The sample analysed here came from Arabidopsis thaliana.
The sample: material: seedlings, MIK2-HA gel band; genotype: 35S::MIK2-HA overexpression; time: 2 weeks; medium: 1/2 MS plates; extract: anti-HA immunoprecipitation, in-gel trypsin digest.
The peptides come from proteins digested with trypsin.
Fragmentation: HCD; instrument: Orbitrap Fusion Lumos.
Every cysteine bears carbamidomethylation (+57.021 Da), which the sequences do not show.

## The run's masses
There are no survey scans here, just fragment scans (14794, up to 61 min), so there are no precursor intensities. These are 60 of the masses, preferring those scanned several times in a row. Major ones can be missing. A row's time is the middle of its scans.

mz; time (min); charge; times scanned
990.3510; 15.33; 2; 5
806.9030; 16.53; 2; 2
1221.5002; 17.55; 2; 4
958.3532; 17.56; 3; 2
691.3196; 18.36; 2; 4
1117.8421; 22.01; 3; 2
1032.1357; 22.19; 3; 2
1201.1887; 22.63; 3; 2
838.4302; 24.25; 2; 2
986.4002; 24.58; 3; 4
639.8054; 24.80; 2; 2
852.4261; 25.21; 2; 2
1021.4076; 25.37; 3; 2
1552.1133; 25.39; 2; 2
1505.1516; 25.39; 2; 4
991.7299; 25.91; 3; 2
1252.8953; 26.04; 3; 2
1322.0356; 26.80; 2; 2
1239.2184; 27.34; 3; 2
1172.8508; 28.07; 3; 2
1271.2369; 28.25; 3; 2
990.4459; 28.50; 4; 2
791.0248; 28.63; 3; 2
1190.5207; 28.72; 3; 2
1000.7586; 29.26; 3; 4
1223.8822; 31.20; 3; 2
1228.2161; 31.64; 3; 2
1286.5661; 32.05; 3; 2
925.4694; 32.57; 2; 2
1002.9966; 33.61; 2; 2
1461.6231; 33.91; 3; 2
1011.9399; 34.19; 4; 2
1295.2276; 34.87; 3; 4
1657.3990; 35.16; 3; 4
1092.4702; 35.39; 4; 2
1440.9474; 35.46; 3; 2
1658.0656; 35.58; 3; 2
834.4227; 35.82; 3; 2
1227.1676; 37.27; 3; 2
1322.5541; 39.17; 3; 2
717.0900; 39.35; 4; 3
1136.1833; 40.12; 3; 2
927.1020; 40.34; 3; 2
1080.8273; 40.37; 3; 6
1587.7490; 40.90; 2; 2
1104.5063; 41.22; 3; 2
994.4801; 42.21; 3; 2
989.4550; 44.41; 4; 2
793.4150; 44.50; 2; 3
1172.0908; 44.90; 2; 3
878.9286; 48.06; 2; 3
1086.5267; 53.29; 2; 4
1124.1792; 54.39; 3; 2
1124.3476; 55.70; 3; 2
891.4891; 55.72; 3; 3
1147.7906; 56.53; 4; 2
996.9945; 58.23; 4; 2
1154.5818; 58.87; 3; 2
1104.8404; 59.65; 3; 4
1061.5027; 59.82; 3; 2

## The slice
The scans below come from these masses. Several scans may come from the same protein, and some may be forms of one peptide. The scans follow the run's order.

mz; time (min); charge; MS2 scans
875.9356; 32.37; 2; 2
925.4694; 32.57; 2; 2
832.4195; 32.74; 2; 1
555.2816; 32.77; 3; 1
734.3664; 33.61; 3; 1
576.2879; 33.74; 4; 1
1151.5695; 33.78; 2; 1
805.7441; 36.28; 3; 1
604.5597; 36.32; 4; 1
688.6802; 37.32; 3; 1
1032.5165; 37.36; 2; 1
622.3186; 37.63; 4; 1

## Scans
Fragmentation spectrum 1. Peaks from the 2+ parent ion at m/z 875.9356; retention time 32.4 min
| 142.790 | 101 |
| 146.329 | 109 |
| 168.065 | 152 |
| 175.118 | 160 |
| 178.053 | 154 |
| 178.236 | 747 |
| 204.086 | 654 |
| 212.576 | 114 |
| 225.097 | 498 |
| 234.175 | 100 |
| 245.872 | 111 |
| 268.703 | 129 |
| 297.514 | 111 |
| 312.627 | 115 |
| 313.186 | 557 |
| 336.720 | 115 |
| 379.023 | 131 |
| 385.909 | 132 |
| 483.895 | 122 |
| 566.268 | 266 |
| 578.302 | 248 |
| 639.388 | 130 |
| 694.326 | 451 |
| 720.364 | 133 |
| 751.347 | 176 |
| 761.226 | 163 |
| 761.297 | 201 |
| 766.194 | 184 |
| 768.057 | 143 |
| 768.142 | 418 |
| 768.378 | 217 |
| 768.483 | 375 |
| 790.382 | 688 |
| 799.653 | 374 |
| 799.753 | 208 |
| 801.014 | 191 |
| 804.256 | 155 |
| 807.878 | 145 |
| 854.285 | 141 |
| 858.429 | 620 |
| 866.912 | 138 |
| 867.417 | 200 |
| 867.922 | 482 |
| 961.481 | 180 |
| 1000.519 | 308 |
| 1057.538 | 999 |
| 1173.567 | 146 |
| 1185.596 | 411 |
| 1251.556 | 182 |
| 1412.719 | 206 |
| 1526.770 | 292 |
Peak labels: 175.12: y1 +R, 578.30: y5, 790.38: y7 +PD, 1000.52: y9 +PI, 1057.54: y10 +G, 1185.60: y11 +Q, 1412.72: y13 +NL, 1526.77: y14 +N, 225.10: b2 +SH, 566.27: b5 +NNL, 694.33: b6 +Q, 751.35: b7 +G, 961.48: b9 +PI, 1173.57: b11 +PD, 867.42: precursor-NH3^2
Leading candidate: SHNNLQGPIPDNAAFR [99%]

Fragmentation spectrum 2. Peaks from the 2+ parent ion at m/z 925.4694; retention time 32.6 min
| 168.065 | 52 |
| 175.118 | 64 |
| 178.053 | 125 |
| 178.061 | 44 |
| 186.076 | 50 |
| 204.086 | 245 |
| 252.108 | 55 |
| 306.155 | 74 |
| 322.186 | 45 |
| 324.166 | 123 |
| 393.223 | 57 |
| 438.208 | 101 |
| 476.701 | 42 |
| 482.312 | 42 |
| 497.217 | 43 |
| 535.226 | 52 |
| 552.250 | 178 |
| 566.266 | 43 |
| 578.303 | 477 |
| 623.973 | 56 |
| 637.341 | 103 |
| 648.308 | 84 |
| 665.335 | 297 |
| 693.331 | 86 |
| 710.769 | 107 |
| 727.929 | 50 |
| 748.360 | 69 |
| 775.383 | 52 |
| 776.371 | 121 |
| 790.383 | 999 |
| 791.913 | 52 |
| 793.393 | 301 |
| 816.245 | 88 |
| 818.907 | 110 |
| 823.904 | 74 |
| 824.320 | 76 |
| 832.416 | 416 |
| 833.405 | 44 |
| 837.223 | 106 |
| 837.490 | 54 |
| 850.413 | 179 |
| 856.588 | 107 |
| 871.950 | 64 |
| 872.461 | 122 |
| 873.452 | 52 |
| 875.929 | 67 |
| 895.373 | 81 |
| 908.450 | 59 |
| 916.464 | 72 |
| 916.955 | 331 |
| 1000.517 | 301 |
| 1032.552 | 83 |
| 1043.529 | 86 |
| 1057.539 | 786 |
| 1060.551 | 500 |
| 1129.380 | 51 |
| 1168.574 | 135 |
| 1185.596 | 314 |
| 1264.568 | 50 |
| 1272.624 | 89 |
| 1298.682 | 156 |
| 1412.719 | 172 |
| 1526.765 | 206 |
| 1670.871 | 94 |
Compared with scan 1, this peptide measures about 99.07 Da heavier. Recurring here: that scan's y1, y5, y7, y9, y10, y11, y13 and y14. Moved by the same mass: scan 1's b2 to 324.17 (b3 here), b5 to 665.34 (b6 here), b6 to 793.39 (b7 here), b7 to 850.41 (b8 here), b9 to 1060.55 (b10 here).
Peak labels: 175.12: y1 +R, 322.19: y2 +F, 393.22: y3 +A, 578.30: y5 +NA, 693.33: y6 +D, 790.38: y7 +P, 1000.52: y9 +PI, 1057.54: y10 +G, 1185.60: y11 +Q, 1298.68: y12 +L, 1412.72: y13 +N, 1526.77: y14 +N, 832.42: y15^2 +H, 875.93: y16^2 +S, 324.17: b3 +VSH, 438.21: b4 +N, 552.25: b5 +N, 665.34: b6 +L, 793.39: b7 +Q, 850.41: b8 +G, 1060.55: b10 +PI, 1272.62: b12 +PD, 1168.57: y11-NH3, 823.90: y15-NH3^2, 306.16: b3-H2O, 535.23: b5-NH3, 648.31: b6-NH3, 775.38: b7-H2O, 776.37: b7-NH3, 1043.53: b10-NH3, 637.34: a6, 1032.55: a10, 916.46: precursor-H2O^2, 916.96: precursor-NH3^2, 252.11: internal HN
Leading candidate: VSHNNLQGPIPDNAAFR [99%]

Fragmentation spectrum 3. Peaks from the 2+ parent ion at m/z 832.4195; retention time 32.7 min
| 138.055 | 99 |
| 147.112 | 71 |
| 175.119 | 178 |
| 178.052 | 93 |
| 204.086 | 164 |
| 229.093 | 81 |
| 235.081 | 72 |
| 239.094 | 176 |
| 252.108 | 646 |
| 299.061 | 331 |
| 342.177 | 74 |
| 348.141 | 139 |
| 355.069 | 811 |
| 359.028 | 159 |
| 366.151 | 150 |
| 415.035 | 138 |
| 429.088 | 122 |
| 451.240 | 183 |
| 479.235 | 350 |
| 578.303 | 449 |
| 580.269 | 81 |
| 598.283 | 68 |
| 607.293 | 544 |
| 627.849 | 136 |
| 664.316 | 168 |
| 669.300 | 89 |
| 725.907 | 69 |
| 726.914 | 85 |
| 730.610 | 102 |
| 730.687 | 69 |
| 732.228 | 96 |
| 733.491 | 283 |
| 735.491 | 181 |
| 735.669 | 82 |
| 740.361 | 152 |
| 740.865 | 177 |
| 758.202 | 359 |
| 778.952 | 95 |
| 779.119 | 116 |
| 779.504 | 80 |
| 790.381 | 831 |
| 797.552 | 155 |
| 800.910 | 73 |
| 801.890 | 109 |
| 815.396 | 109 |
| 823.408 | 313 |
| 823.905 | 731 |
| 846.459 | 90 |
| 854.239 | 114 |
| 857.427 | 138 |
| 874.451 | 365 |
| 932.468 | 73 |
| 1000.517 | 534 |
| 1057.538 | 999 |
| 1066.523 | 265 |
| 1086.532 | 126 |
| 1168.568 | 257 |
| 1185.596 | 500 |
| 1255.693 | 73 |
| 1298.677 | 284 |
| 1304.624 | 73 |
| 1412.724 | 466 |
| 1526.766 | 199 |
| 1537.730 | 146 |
Relative to scan 1, the neutral mass is about 87.03 Da lighter. Shared peaks include that scan's y1, y5, y7, y9, y10, y11, y13 and y14. Shifted by that mass: that scan's b5 to 479.24 (b4 here), b6 to 607.29 (b5 here), b7 to 664.32 (b6 here), b9 to 874.45 (b8 here), b11 to 1086.53 (b10 here).
Peak labels: 175.12: y1 +R, 578.30: y5, 790.38: y7 +PD, 1000.52: y9 +PI, 1057.54: y10 +G, 1185.60: y11 +Q, 1298.68: y12 +L, 1412.72: y13 +N, 1526.77: y14 +N, 252.11: b2 +HN, 366.15: b3 +N, 479.24: b4 +L, 607.29: b5 +Q, 664.32: b6 +G, 874.45: b8 +PI, 1086.53: b10 +PD, 1168.57: y11-NH3, 235.08: b2-NH3, 348.14: b3-H2O, 857.43: b8-NH3, 451.24: a4, 846.46: a8, 823.41: precursor-H2O^2, 823.91: precursor-NH3^2, 229.09: internal NN, 342.18: internal NNL
Leading candidate: HNNLQGPIPDNAAFR [99%]

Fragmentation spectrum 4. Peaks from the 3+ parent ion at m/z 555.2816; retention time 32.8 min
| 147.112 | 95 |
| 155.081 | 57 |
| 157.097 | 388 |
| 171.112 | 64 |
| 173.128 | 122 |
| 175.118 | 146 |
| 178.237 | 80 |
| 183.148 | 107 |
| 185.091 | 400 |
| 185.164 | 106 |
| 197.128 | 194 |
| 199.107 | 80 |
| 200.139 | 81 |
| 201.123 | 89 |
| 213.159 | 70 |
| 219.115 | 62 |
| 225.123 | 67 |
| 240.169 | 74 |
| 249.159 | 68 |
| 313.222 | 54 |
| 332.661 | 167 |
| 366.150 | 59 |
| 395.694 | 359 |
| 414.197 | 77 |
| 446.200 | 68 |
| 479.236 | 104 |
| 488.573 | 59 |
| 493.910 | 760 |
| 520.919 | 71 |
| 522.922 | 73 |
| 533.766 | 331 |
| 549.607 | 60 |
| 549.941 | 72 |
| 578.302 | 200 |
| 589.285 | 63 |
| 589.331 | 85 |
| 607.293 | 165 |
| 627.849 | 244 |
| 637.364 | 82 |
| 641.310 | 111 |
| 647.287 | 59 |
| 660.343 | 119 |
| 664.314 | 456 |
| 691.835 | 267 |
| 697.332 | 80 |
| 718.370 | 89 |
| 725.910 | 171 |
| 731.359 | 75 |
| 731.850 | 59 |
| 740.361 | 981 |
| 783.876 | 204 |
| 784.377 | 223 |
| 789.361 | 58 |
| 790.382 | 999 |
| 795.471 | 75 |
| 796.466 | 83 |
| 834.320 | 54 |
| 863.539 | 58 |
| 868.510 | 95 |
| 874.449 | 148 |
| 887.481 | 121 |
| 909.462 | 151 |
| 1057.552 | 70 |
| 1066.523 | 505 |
The same neutral mass as scan 3, at another charge and at about the same time. Recurring here: that scan's b3, b4, b5, b6, b8, y1, y5 and y7.
Peak labels: 175.12: y1 +R, 578.30: y5, 790.38: y7 +PD, 395.69: y7^2, 366.15: b3 +HNN, 479.24: b4 +L, 607.29: b5 +Q, 664.31: b6 +G, 332.66: b6^2, 874.45: b8 +PI, 589.29: b5-H2O, 647.29: b6-NH3, 549.61: precursor-NH3^3, 549.94: precursor-NH3^3 isotope
Leading candidate: HNNLQGPIPDNAAFR [99%]

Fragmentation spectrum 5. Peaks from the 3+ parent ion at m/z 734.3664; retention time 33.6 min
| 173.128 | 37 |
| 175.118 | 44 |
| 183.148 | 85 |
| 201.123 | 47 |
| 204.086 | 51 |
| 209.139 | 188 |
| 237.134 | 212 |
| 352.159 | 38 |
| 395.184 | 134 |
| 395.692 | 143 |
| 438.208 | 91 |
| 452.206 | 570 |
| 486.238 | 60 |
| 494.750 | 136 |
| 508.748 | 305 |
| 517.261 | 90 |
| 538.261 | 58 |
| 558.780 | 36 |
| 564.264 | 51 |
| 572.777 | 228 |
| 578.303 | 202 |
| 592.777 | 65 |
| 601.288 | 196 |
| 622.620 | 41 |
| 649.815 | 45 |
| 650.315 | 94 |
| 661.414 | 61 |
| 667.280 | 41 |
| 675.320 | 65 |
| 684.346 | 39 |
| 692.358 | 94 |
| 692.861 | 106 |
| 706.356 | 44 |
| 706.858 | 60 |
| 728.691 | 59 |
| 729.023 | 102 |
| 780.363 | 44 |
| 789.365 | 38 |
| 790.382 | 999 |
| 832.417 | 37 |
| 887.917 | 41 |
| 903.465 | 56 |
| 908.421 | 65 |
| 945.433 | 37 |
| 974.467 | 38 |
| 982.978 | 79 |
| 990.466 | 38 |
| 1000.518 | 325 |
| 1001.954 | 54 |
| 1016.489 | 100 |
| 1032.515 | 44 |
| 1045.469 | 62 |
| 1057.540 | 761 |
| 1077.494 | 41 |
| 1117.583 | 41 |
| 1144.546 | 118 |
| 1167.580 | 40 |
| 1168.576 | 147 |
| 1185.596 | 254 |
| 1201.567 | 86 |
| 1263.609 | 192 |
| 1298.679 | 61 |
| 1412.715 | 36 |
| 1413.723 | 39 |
Compared with scan 2, the neutral mass is about 351.15 Da heavier. Recurring here: that scan's y5, y7, y9, y10, y11, y12, y13 and y15^2. Moved by the same mass: that scan's b3 to 675.32 (b6 here), b4 to 789.37 (b7 here), b6 to 1016.49 (b9 here), b7 to 1144.55 (b10 here), b8 to 1201.57 (b11 here).
Peak labels: 175.12: y1 +R, 578.30: y5, 790.38: y7 +PD, 395.69: y7^2, 903.47: y8 +I, 1000.52: y9 +P, 1057.54: y10 +G, 1185.60: y11 +Q, 1298.68: y12 +L, 1412.72: y13 +N, 832.42: y15^2 +HN, 982.98: y18^2 +DVS, 1032.52: y19^2 +V, 237.13: b2 +HV, 352.16: b3 +D, 538.26: b5 +VS, 675.32: b6 +H, 789.37: b7 +N, 395.18: b7^2, 452.21: b8^2 +N, 1016.49: b9 +L, 508.75: b9^2, 1144.55: b10 +Q, 572.78: b10^2, 1201.57: b11 +G, 601.29: b11^2, 649.82: b12^2 +P, 706.36: b13^2 +I, 1167.58: y11-H2O, 1168.58: y11-NH3, 974.47: y18-NH3^2, 564.26: b10-NH3^2, 592.78: b11-NH3^2, 209.14: a2, 728.69: precursor-NH3^3, 438.21: internal VSHN, 706.86: b13^2 isotope, 729.02: precursor-NH3^3 isotope, 1413.72: y13 isotope
Leading candidate: HVDVSHNNLQGPIPDNAAFR [99%]

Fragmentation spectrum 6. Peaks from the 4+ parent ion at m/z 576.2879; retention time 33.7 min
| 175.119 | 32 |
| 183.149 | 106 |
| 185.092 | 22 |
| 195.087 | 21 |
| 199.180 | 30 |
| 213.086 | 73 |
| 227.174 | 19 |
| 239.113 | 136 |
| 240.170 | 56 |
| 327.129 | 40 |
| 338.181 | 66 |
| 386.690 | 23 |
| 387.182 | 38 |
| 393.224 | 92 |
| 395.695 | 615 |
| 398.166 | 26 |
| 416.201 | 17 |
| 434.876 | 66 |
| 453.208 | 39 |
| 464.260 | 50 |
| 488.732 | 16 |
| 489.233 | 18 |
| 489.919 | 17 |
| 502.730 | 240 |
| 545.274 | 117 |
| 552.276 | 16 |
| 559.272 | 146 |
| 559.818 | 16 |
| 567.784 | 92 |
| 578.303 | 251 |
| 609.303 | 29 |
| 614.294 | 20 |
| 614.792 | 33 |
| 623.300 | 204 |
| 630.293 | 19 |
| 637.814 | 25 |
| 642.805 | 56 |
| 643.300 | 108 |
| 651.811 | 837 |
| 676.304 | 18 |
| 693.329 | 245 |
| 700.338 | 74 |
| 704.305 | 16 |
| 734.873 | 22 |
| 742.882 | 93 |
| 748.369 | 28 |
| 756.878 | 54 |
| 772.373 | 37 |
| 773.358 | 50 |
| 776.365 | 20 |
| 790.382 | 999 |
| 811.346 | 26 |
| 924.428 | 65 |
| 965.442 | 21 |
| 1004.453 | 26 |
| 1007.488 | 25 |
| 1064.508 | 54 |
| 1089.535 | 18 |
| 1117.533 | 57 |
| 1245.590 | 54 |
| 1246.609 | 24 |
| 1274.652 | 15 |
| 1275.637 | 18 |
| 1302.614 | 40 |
Compared with scan 5, the neutral mass is about 101.05 Da heavier. Recurring here: that scan's y1, y5, y7 and y7^2. Shifted by that mass, divided by the ion's charge: scan 5's b2 to 338.18 (b3 here), b3 to 453.21 (b4 here), b6 to 776.37 (b7 here), b8^2 to 502.73 (b9^2 here), b9 to 1117.53 (b10 here).
Peak labels: 175.12: y1 +R, 393.22: y3 +AF, 464.26: y4 +A, 578.30: y5 +N, 693.33: y6 +D, 790.38: y7 +P, 395.70: y7^2, 239.11: b2 +TH, 338.18: b3 +V, 453.21: b4 +D, 552.28: b5 +V, 776.37: b7 +SH, 1004.45: b9 +NN, 502.73: b9^2, 1117.53: b10 +L, 559.27: b10^2, 1245.59: b11 +Q, 623.30: b11^2, 1302.61: b12 +G, 651.81: b12^2, 434.88: b12^3, 700.34: b13^2 +P, 756.88: b14^2 +I, 1064.51: b20^2, 676.30: y6-NH3, 772.37: y7-H2O, 773.36: y7-NH3, 386.69: y7-H2O^2, 387.18: y7-NH3^2, 614.29: b11-H2O^2, 614.79: b11-NH3^2, 642.81: b12-H2O^2, 643.30: b12-NH3^2, 748.37: b14-NH3^2, 1089.54: a10, 185.09: internal PD-CO, 213.09: internal PD, 327.13: internal PDN, 398.17: internal PDNA
Leading candidate: THVDVSHNNLQGPIPDNAAFR [99%]

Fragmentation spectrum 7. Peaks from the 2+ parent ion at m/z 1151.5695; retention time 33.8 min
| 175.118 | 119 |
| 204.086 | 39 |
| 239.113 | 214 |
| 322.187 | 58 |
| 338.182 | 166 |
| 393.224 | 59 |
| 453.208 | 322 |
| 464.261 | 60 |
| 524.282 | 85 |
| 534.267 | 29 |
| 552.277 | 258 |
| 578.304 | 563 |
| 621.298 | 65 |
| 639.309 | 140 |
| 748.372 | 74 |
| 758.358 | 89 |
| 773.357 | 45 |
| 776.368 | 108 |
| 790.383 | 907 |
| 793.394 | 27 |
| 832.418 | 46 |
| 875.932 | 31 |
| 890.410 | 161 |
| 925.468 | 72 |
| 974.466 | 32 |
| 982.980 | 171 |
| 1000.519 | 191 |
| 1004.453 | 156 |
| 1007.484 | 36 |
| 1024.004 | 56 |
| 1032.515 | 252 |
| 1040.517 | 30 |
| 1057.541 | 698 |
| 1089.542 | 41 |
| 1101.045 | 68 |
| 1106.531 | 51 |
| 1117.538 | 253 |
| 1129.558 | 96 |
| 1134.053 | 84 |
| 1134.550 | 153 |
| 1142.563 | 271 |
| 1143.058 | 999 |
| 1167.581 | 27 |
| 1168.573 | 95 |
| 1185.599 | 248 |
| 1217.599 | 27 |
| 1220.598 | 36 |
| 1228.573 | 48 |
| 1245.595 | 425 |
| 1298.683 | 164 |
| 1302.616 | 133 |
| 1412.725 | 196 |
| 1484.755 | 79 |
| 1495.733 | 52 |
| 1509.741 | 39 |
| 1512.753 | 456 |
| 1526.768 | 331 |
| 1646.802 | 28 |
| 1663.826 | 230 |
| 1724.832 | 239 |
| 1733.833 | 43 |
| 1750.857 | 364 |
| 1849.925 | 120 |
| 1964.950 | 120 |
Same neutral mass as scan 6, at another charge and at about the same time. Recurring here: that scan's b10, b11, b12, y1, y3, y4, y5 and y7.
Peak labels: 175.12: y1 +R, 322.19: y2 +F, 393.22: y3 +A, 464.26: y4 +A, 578.30: y5 +N, 790.38: y7 +PD, 1000.52: y9 +PI, 1057.54: y10 +G, 1185.60: y11 +Q, 1298.68: y12 +L, 1412.73: y13 +N, 1526.77: y14 +N, 1663.83: y15 +H, 832.42: y15^2, 1750.86: y16 +S, 875.93: y16^2, 1849.93: y17 +V, 925.47: y17^2, 1964.95: y18 +D, 982.98: y18^2, 1032.52: y19^2 +V, 1101.05: y20^2 +H, 239.11: b2 +TH, 338.18: b3 +V, 453.21: b4 +D, 552.28: b5 +V, 639.31: b6 +S, 776.37: b7 +H, 890.41: b8 +N, 1004.45: b9 +N, 1117.54: b10 +L, 1245.60: b11 +Q, 1302.62: b12 +G, 1512.75: b14 +PI, 1724.83: b16 +PD, 773.36: y7-NH3, 1040.52: y10-NH3, 1167.58: y11-H2O, 1168.57: y11-NH3, 1509.74: y14-NH3, 1646.80: y15-NH3, 1733.83: y16-NH3, 974.47: y18-NH3^2, 1024.00: y19-NH3^2, 534.27: b5-H2O, 621.30: b6-H2O, 758.36: b7-H2O, 1228.57: b11-NH3, 1495.73: b14-NH3, 748.37: b14-NH3^2, 524.28: a5, 1089.54: a10, 1217.60: a11, 1484.76: a14, 1142.56: precursor-H2O^2, 1143.06: precursor-NH3^2
Leading candidate: THVDVSHNNLQGPIPDNAAFR [99%]

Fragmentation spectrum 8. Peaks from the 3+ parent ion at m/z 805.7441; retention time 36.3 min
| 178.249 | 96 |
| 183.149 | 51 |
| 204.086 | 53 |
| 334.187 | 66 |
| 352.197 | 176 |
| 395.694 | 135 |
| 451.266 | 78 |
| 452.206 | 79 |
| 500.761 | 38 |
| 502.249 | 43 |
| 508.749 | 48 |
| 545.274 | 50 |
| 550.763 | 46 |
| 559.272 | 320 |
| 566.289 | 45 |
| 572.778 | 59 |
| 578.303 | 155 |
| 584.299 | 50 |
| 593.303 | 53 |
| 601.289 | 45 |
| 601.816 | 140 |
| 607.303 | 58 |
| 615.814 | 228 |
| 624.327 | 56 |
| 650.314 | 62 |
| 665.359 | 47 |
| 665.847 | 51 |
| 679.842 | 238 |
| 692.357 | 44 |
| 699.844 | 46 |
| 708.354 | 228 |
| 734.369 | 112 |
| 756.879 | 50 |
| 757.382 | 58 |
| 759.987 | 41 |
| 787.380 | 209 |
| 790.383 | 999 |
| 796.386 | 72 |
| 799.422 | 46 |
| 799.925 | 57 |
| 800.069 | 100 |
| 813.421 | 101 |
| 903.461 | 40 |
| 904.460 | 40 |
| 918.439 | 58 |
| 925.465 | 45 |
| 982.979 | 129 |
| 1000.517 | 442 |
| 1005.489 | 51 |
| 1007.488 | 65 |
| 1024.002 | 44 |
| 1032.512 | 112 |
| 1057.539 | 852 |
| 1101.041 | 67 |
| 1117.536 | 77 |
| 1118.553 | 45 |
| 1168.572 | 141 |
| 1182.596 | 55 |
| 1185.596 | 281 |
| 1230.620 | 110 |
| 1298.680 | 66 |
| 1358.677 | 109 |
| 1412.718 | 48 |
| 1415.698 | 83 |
Relative to scan 7, this peptide measures about 113.09 Da heavier. The peaks in common include that scan's y10, y11, y12, y13, y17^2, y18^2, y19^2 and y20^2. Moved by the same mass: scan 7's b2 to 352.20 (b3 here), b3 to 451.27 (b4 here), b4 to 566.29 (b5 here), b5 to 665.36 (b6 here), b9 to 1117.54 (b10 here).
Peak labels: 578.30: y5, 790.38: y7 +PD, 395.69: y7^2, 903.46: y8 +I, 1000.52: y9 +P, 500.76: y9^2, 1057.54: y10 +G, 1185.60: y11 +Q, 593.30: y11^2, 1298.68: y12 +L, 1412.72: y13 +N, 925.47: y17^2, 982.98: y18^2 +D, 1032.51: y19^2 +V, 1101.04: y20^2 +H, 734.37: y20^3, 352.20: b3 +LTH, 451.27: b4 +V, 566.29: b5 +D, 665.36: b6 +V, 502.25: b9^2 +SHN, 1117.54: b10 +N, 559.27: b10^2, 1230.62: b11 +L, 615.81: b11^2, 1358.68: b12 +Q, 679.84: b12^2, 1415.70: b13 +G, 708.35: b13^2, 756.88: b14^2 +P, 813.42: b15^2 +I, 1168.57: y11-NH3, 584.30: y11-H2O^2, 1024.00: y19-NH3^2, 334.19: b3-H2O, 550.76: b10-NH3^2, 607.30: b11-NH3^2, 699.84: b13-NH3^2, 800.07: precursor-NH3^3, 757.38: b14^2 isotope, 904.46: y8 isotope
Leading candidate: LTHVDVSHNNLQGPIPDNAAFR [99%]

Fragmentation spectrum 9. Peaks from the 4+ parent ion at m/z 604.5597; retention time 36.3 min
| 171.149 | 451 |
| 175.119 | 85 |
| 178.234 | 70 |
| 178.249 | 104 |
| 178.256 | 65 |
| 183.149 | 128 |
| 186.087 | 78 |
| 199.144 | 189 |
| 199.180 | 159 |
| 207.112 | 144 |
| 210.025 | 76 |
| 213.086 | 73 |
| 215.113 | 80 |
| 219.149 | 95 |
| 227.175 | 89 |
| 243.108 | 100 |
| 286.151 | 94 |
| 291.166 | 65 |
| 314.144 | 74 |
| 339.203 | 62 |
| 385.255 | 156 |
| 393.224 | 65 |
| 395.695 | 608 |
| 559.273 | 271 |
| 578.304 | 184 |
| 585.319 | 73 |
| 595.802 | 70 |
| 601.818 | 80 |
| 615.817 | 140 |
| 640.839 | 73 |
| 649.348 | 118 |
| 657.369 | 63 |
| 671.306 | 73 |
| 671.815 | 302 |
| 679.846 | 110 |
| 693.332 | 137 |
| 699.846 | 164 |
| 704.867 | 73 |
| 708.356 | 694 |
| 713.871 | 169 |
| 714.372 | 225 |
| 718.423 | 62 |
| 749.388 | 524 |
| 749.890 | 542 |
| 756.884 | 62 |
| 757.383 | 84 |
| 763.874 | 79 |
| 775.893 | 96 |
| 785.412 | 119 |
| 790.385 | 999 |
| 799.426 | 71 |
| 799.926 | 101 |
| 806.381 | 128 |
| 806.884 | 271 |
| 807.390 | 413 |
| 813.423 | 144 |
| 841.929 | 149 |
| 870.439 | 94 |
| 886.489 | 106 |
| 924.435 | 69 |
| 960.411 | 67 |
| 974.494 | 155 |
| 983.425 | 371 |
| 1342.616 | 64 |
The same neutral mass as scan 8, at another charge and at about the same time. Recurring here: scan 8's b11^2, b12^2, b13^2, b14^2, b15^2, y5, y7 and y7^2.
Peak labels: 175.12: y1 +R, 393.22: y3 +AF, 578.30: y5 +NA, 693.33: y6 +D, 790.39: y7 +P, 395.70: y7^2, 559.27: b10^2, 615.82: b11^2 +L, 679.85: b12^2 +Q, 708.36: b13^2 +G, 756.88: b14^2 +P, 813.42: b15^2 +I, 640.84: y12-H2O^2, 699.85: b13-NH3^2, 757.38: b14^2 isotope
Leading candidate: LTHVDVSHNNLQGPIPDNAAFR [99%]

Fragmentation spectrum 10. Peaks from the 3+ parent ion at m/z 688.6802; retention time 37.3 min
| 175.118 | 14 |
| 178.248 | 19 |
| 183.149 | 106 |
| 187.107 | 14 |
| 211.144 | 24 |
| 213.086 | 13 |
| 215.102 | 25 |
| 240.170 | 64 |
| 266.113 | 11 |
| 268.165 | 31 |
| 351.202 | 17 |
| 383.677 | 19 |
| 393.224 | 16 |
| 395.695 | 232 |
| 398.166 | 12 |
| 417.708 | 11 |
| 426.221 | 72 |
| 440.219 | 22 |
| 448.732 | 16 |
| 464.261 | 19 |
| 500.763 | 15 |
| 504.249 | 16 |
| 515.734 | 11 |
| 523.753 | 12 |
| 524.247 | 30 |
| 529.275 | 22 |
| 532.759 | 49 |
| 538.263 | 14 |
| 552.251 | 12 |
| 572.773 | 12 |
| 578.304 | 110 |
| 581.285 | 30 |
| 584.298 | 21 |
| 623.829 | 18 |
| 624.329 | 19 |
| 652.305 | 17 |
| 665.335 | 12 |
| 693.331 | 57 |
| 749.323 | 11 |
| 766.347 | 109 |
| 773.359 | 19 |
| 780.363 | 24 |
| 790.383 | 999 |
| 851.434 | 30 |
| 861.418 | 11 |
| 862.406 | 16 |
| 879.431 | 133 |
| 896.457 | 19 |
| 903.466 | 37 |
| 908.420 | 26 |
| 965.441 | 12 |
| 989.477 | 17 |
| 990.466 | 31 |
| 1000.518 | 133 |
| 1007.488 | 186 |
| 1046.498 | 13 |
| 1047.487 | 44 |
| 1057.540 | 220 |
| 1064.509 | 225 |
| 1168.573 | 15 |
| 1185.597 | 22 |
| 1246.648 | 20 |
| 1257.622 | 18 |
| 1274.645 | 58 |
Against scan 5, the neutral mass is about 137.06 Da lighter. The peaks in common include that scan's y1, y5, y7, y7^2, y8, y9, y10 and y11. Shifted by that mass, divided by the ion's charge: that scan's b3 to 215.10 (b2 here), b6 to 538.26 (b5 here), b7 to 652.31 (b6 here), b8^2 to 383.68 (b7^2 here), b9 to 879.43 (b8 here).
Peak labels: 175.12: y1 +R, 393.22: y3 +AF, 464.26: y4 +A, 578.30: y5 +N, 693.33: y6 +D, 790.38: y7 +P, 395.70: y7^2, 903.47: y8 +I, 1000.52: y9 +P, 500.76: y9^2, 1057.54: y10 +G, 529.28: y10^2, 1185.60: y11 +Q, 215.10: b2 +VD, 538.26: b5 +VSH, 652.31: b6 +N, 766.35: b7 +N, 383.68: b7^2, 879.43: b8 +L, 440.22: b8^2, 1007.49: b9 +Q, 504.25: b9^2, 1064.51: b10 +G, 532.76: b10^2, 581.29: b11^2 +P, 1274.65: b12 +I, 773.36: y7-NH3, 1168.57: y11-NH3, 584.30: y11-H2O^2, 749.32: b7-NH3, 861.42: b8-H2O, 862.41: b8-NH3, 989.48: b9-H2O, 990.47: b9-NH3, 1046.50: b10-H2O, 1047.49: b10-NH3, 523.75: b10-H2O^2, 524.25: b10-NH3^2, 572.77: b11-NH3^2, 1257.62: b12-NH3, 187.11: a2, 851.43: a8, 1246.65: a12, 183.15: internal PI-CO, 211.14: internal PI, 213.09: internal PD, 268.17: internal GPI, 398.17: internal PDNA
Leading candidate: VDVSHNNLQGPIPDNAAFR [99%]

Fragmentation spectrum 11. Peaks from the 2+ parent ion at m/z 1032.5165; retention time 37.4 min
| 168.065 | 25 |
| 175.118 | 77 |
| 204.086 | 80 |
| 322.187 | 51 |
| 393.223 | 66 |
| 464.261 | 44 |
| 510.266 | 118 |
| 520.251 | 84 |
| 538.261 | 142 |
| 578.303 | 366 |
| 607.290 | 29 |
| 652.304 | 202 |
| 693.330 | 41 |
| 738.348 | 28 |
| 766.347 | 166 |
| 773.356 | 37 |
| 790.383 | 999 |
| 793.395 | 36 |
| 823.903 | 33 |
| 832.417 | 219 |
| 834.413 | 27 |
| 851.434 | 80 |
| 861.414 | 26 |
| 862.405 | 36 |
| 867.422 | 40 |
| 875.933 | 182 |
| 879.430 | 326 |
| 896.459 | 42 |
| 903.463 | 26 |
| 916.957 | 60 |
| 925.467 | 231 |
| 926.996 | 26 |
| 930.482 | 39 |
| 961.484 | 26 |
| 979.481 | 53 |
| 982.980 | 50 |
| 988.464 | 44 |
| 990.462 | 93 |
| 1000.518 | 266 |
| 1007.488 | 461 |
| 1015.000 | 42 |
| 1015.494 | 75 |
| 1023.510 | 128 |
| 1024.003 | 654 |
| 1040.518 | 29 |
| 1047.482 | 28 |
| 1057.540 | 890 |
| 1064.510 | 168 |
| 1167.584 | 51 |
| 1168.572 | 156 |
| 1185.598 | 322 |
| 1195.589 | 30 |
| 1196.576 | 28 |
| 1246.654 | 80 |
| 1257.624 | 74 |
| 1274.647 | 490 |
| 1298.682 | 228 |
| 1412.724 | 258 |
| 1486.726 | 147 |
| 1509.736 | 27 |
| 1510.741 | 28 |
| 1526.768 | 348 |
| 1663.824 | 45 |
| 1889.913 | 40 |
Same neutral mass as scan 10, at another charge and at about the same time. The peaks in common include that scan's y4, y5, y6, y7, y8, y9, y10 and y11.
Peak labels: 175.12: y1 +R, 322.19: y2 +F, 393.22: y3 +A, 464.26: y4 +A, 578.30: y5 +N, 693.33: y6 +D, 790.38: y7 +P, 903.46: y8 +I, 1000.52: y9 +P, 1057.54: y10 +G, 1185.60: y11 +Q, 1298.68: y12 +L, 1412.72: y13 +N, 1526.77: y14 +N, 1663.82: y15 +H, 832.42: y15^2, 875.93: y16^2 +S, 925.47: y17^2 +V, 982.98: y18^2 +D, 538.26: b5, 652.30: b6 +N, 766.35: b7 +N, 879.43: b8 +L, 1007.49: b9 +Q, 1064.51: b10 +G, 1274.65: b12 +PI, 1486.73: b14 +PD, 1889.91: b18, 773.36: y7-NH3, 1040.52: y10-NH3, 1167.58: y11-H2O, 1168.57: y11-NH3, 1509.74: y14-NH3, 823.90: y15-NH3^2, 867.42: y16-NH3^2, 916.96: y17-NH3^2, 520.25: b5-H2O, 861.41: b8-H2O, 862.41: b8-NH3, 990.46: b9-NH3, 1047.48: b10-NH3, 1257.62: b12-NH3, 510.27: a5, 738.35: a7, 851.43: a8, 1246.65: a12, 1023.51: precursor-H2O^2, 1024.00: precursor-NH3^2, 1510.74: y14-NH3 isotope
Leading candidate: VDVSHNNLQGPIPDNAAFR [99%]

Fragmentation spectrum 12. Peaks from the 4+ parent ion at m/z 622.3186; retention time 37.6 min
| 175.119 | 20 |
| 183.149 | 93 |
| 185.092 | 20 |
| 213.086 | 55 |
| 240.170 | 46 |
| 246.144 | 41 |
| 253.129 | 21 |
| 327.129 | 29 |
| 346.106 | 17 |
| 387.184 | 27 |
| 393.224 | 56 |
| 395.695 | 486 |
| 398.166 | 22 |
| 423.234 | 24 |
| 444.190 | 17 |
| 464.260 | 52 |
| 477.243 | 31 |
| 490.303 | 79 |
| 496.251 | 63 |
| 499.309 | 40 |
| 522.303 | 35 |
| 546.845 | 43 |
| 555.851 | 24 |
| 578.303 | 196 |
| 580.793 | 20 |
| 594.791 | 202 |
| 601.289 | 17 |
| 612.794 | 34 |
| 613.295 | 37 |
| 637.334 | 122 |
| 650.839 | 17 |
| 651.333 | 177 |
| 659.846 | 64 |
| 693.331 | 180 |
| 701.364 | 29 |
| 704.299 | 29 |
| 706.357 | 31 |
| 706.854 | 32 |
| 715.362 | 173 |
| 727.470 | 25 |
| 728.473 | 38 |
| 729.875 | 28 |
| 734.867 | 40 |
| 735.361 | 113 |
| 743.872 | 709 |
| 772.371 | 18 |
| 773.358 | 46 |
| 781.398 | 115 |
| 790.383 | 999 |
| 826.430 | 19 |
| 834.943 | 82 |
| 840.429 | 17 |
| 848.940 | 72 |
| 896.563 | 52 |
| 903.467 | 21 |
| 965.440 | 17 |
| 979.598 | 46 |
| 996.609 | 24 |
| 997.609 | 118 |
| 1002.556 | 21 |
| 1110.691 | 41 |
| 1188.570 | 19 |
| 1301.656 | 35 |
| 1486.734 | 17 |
Compared with scan 8, this peptide measures about 71.03 Da heavier. Recurring here: scan 8's y5, y7, y7^2 and y8. Shifted by that mass, divided by the ion's charge: that scan's b3 to 423.23 (b4 here), b4 to 522.30 (b5 here), b5 to 637.33 (b6 here), b10 to 1188.57 (b11 here), b10^2 to 594.79 (b11^2 here).
Peak labels: 175.12: y1 +R, 393.22: y3 +AF, 464.26: y4 +A, 578.30: y5 +N, 693.33: y6 +D, 790.38: y7 +P, 395.70: y7^2, 903.47: y8 +I, 423.23: b4, 522.30: b5 +V, 637.33: b6 +D, 1188.57: b11, 594.79: b11^2, 1301.66: b12 +L, 651.33: b12^2, 715.36: b13^2 +Q, 477.24: b13^3, 1486.73: b14 +G, 743.87: b14^2, 496.25: b14^3, 848.94: b16^2 +PI, 772.37: y7-H2O, 773.36: y7-NH3, 387.18: y7-NH3^2, 706.36: b13-H2O^2, 706.85: b13-NH3^2, 734.87: b14-H2O^2, 735.36: b14-NH3^2, 840.43: b16-NH3^2, 185.09: internal PD-CO, 213.09: internal PD, 327.13: internal PDN, 398.17: internal PDNA
Leading candidate: ALTHVDVSHNNLQGPIPDNAAFR [99%]

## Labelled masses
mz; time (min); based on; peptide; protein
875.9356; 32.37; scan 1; SHNNLQGPIPDNAAFR; MIK2
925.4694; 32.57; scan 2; VSHNNLQGPIPDNAAFR; MIK2
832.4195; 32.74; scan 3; HNNLQGPIPDNAAFR; MIK2
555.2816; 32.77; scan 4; HNNLQGPIPDNAAFR; MIK2
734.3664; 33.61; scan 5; HVDVSHNNLQGPIPDNAAFR; MIK2
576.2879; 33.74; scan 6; THVDVSHNNLQGPIPDNAAFR; MIK2
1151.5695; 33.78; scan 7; THVDVSHNNLQGPIPDNAAFR; MIK2
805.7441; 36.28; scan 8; LTHVDVSHNNLQGPIPDNAAFR; MIK2
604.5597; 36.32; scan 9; LTHVDVSHNNLQGPIPDNAAFR; MIK2
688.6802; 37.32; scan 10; VDVSHNNLQGPIPDNAAFR; MIK2
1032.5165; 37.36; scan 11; VDVSHNNLQGPIPDNAAFR; MIK2
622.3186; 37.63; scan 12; ALTHVDVSHNNLQGPIPDNAAFR; MIK2

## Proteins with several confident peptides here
- Scans 1, 2, 3, 4, 5, 6, 7, 8, 9, 10, 11 and 12: 8 peptides of MDIS1-interacting receptor like kinase 2 (MIK2, Q8VZG8). These scans cover residues 647-669 of its 1045 residues.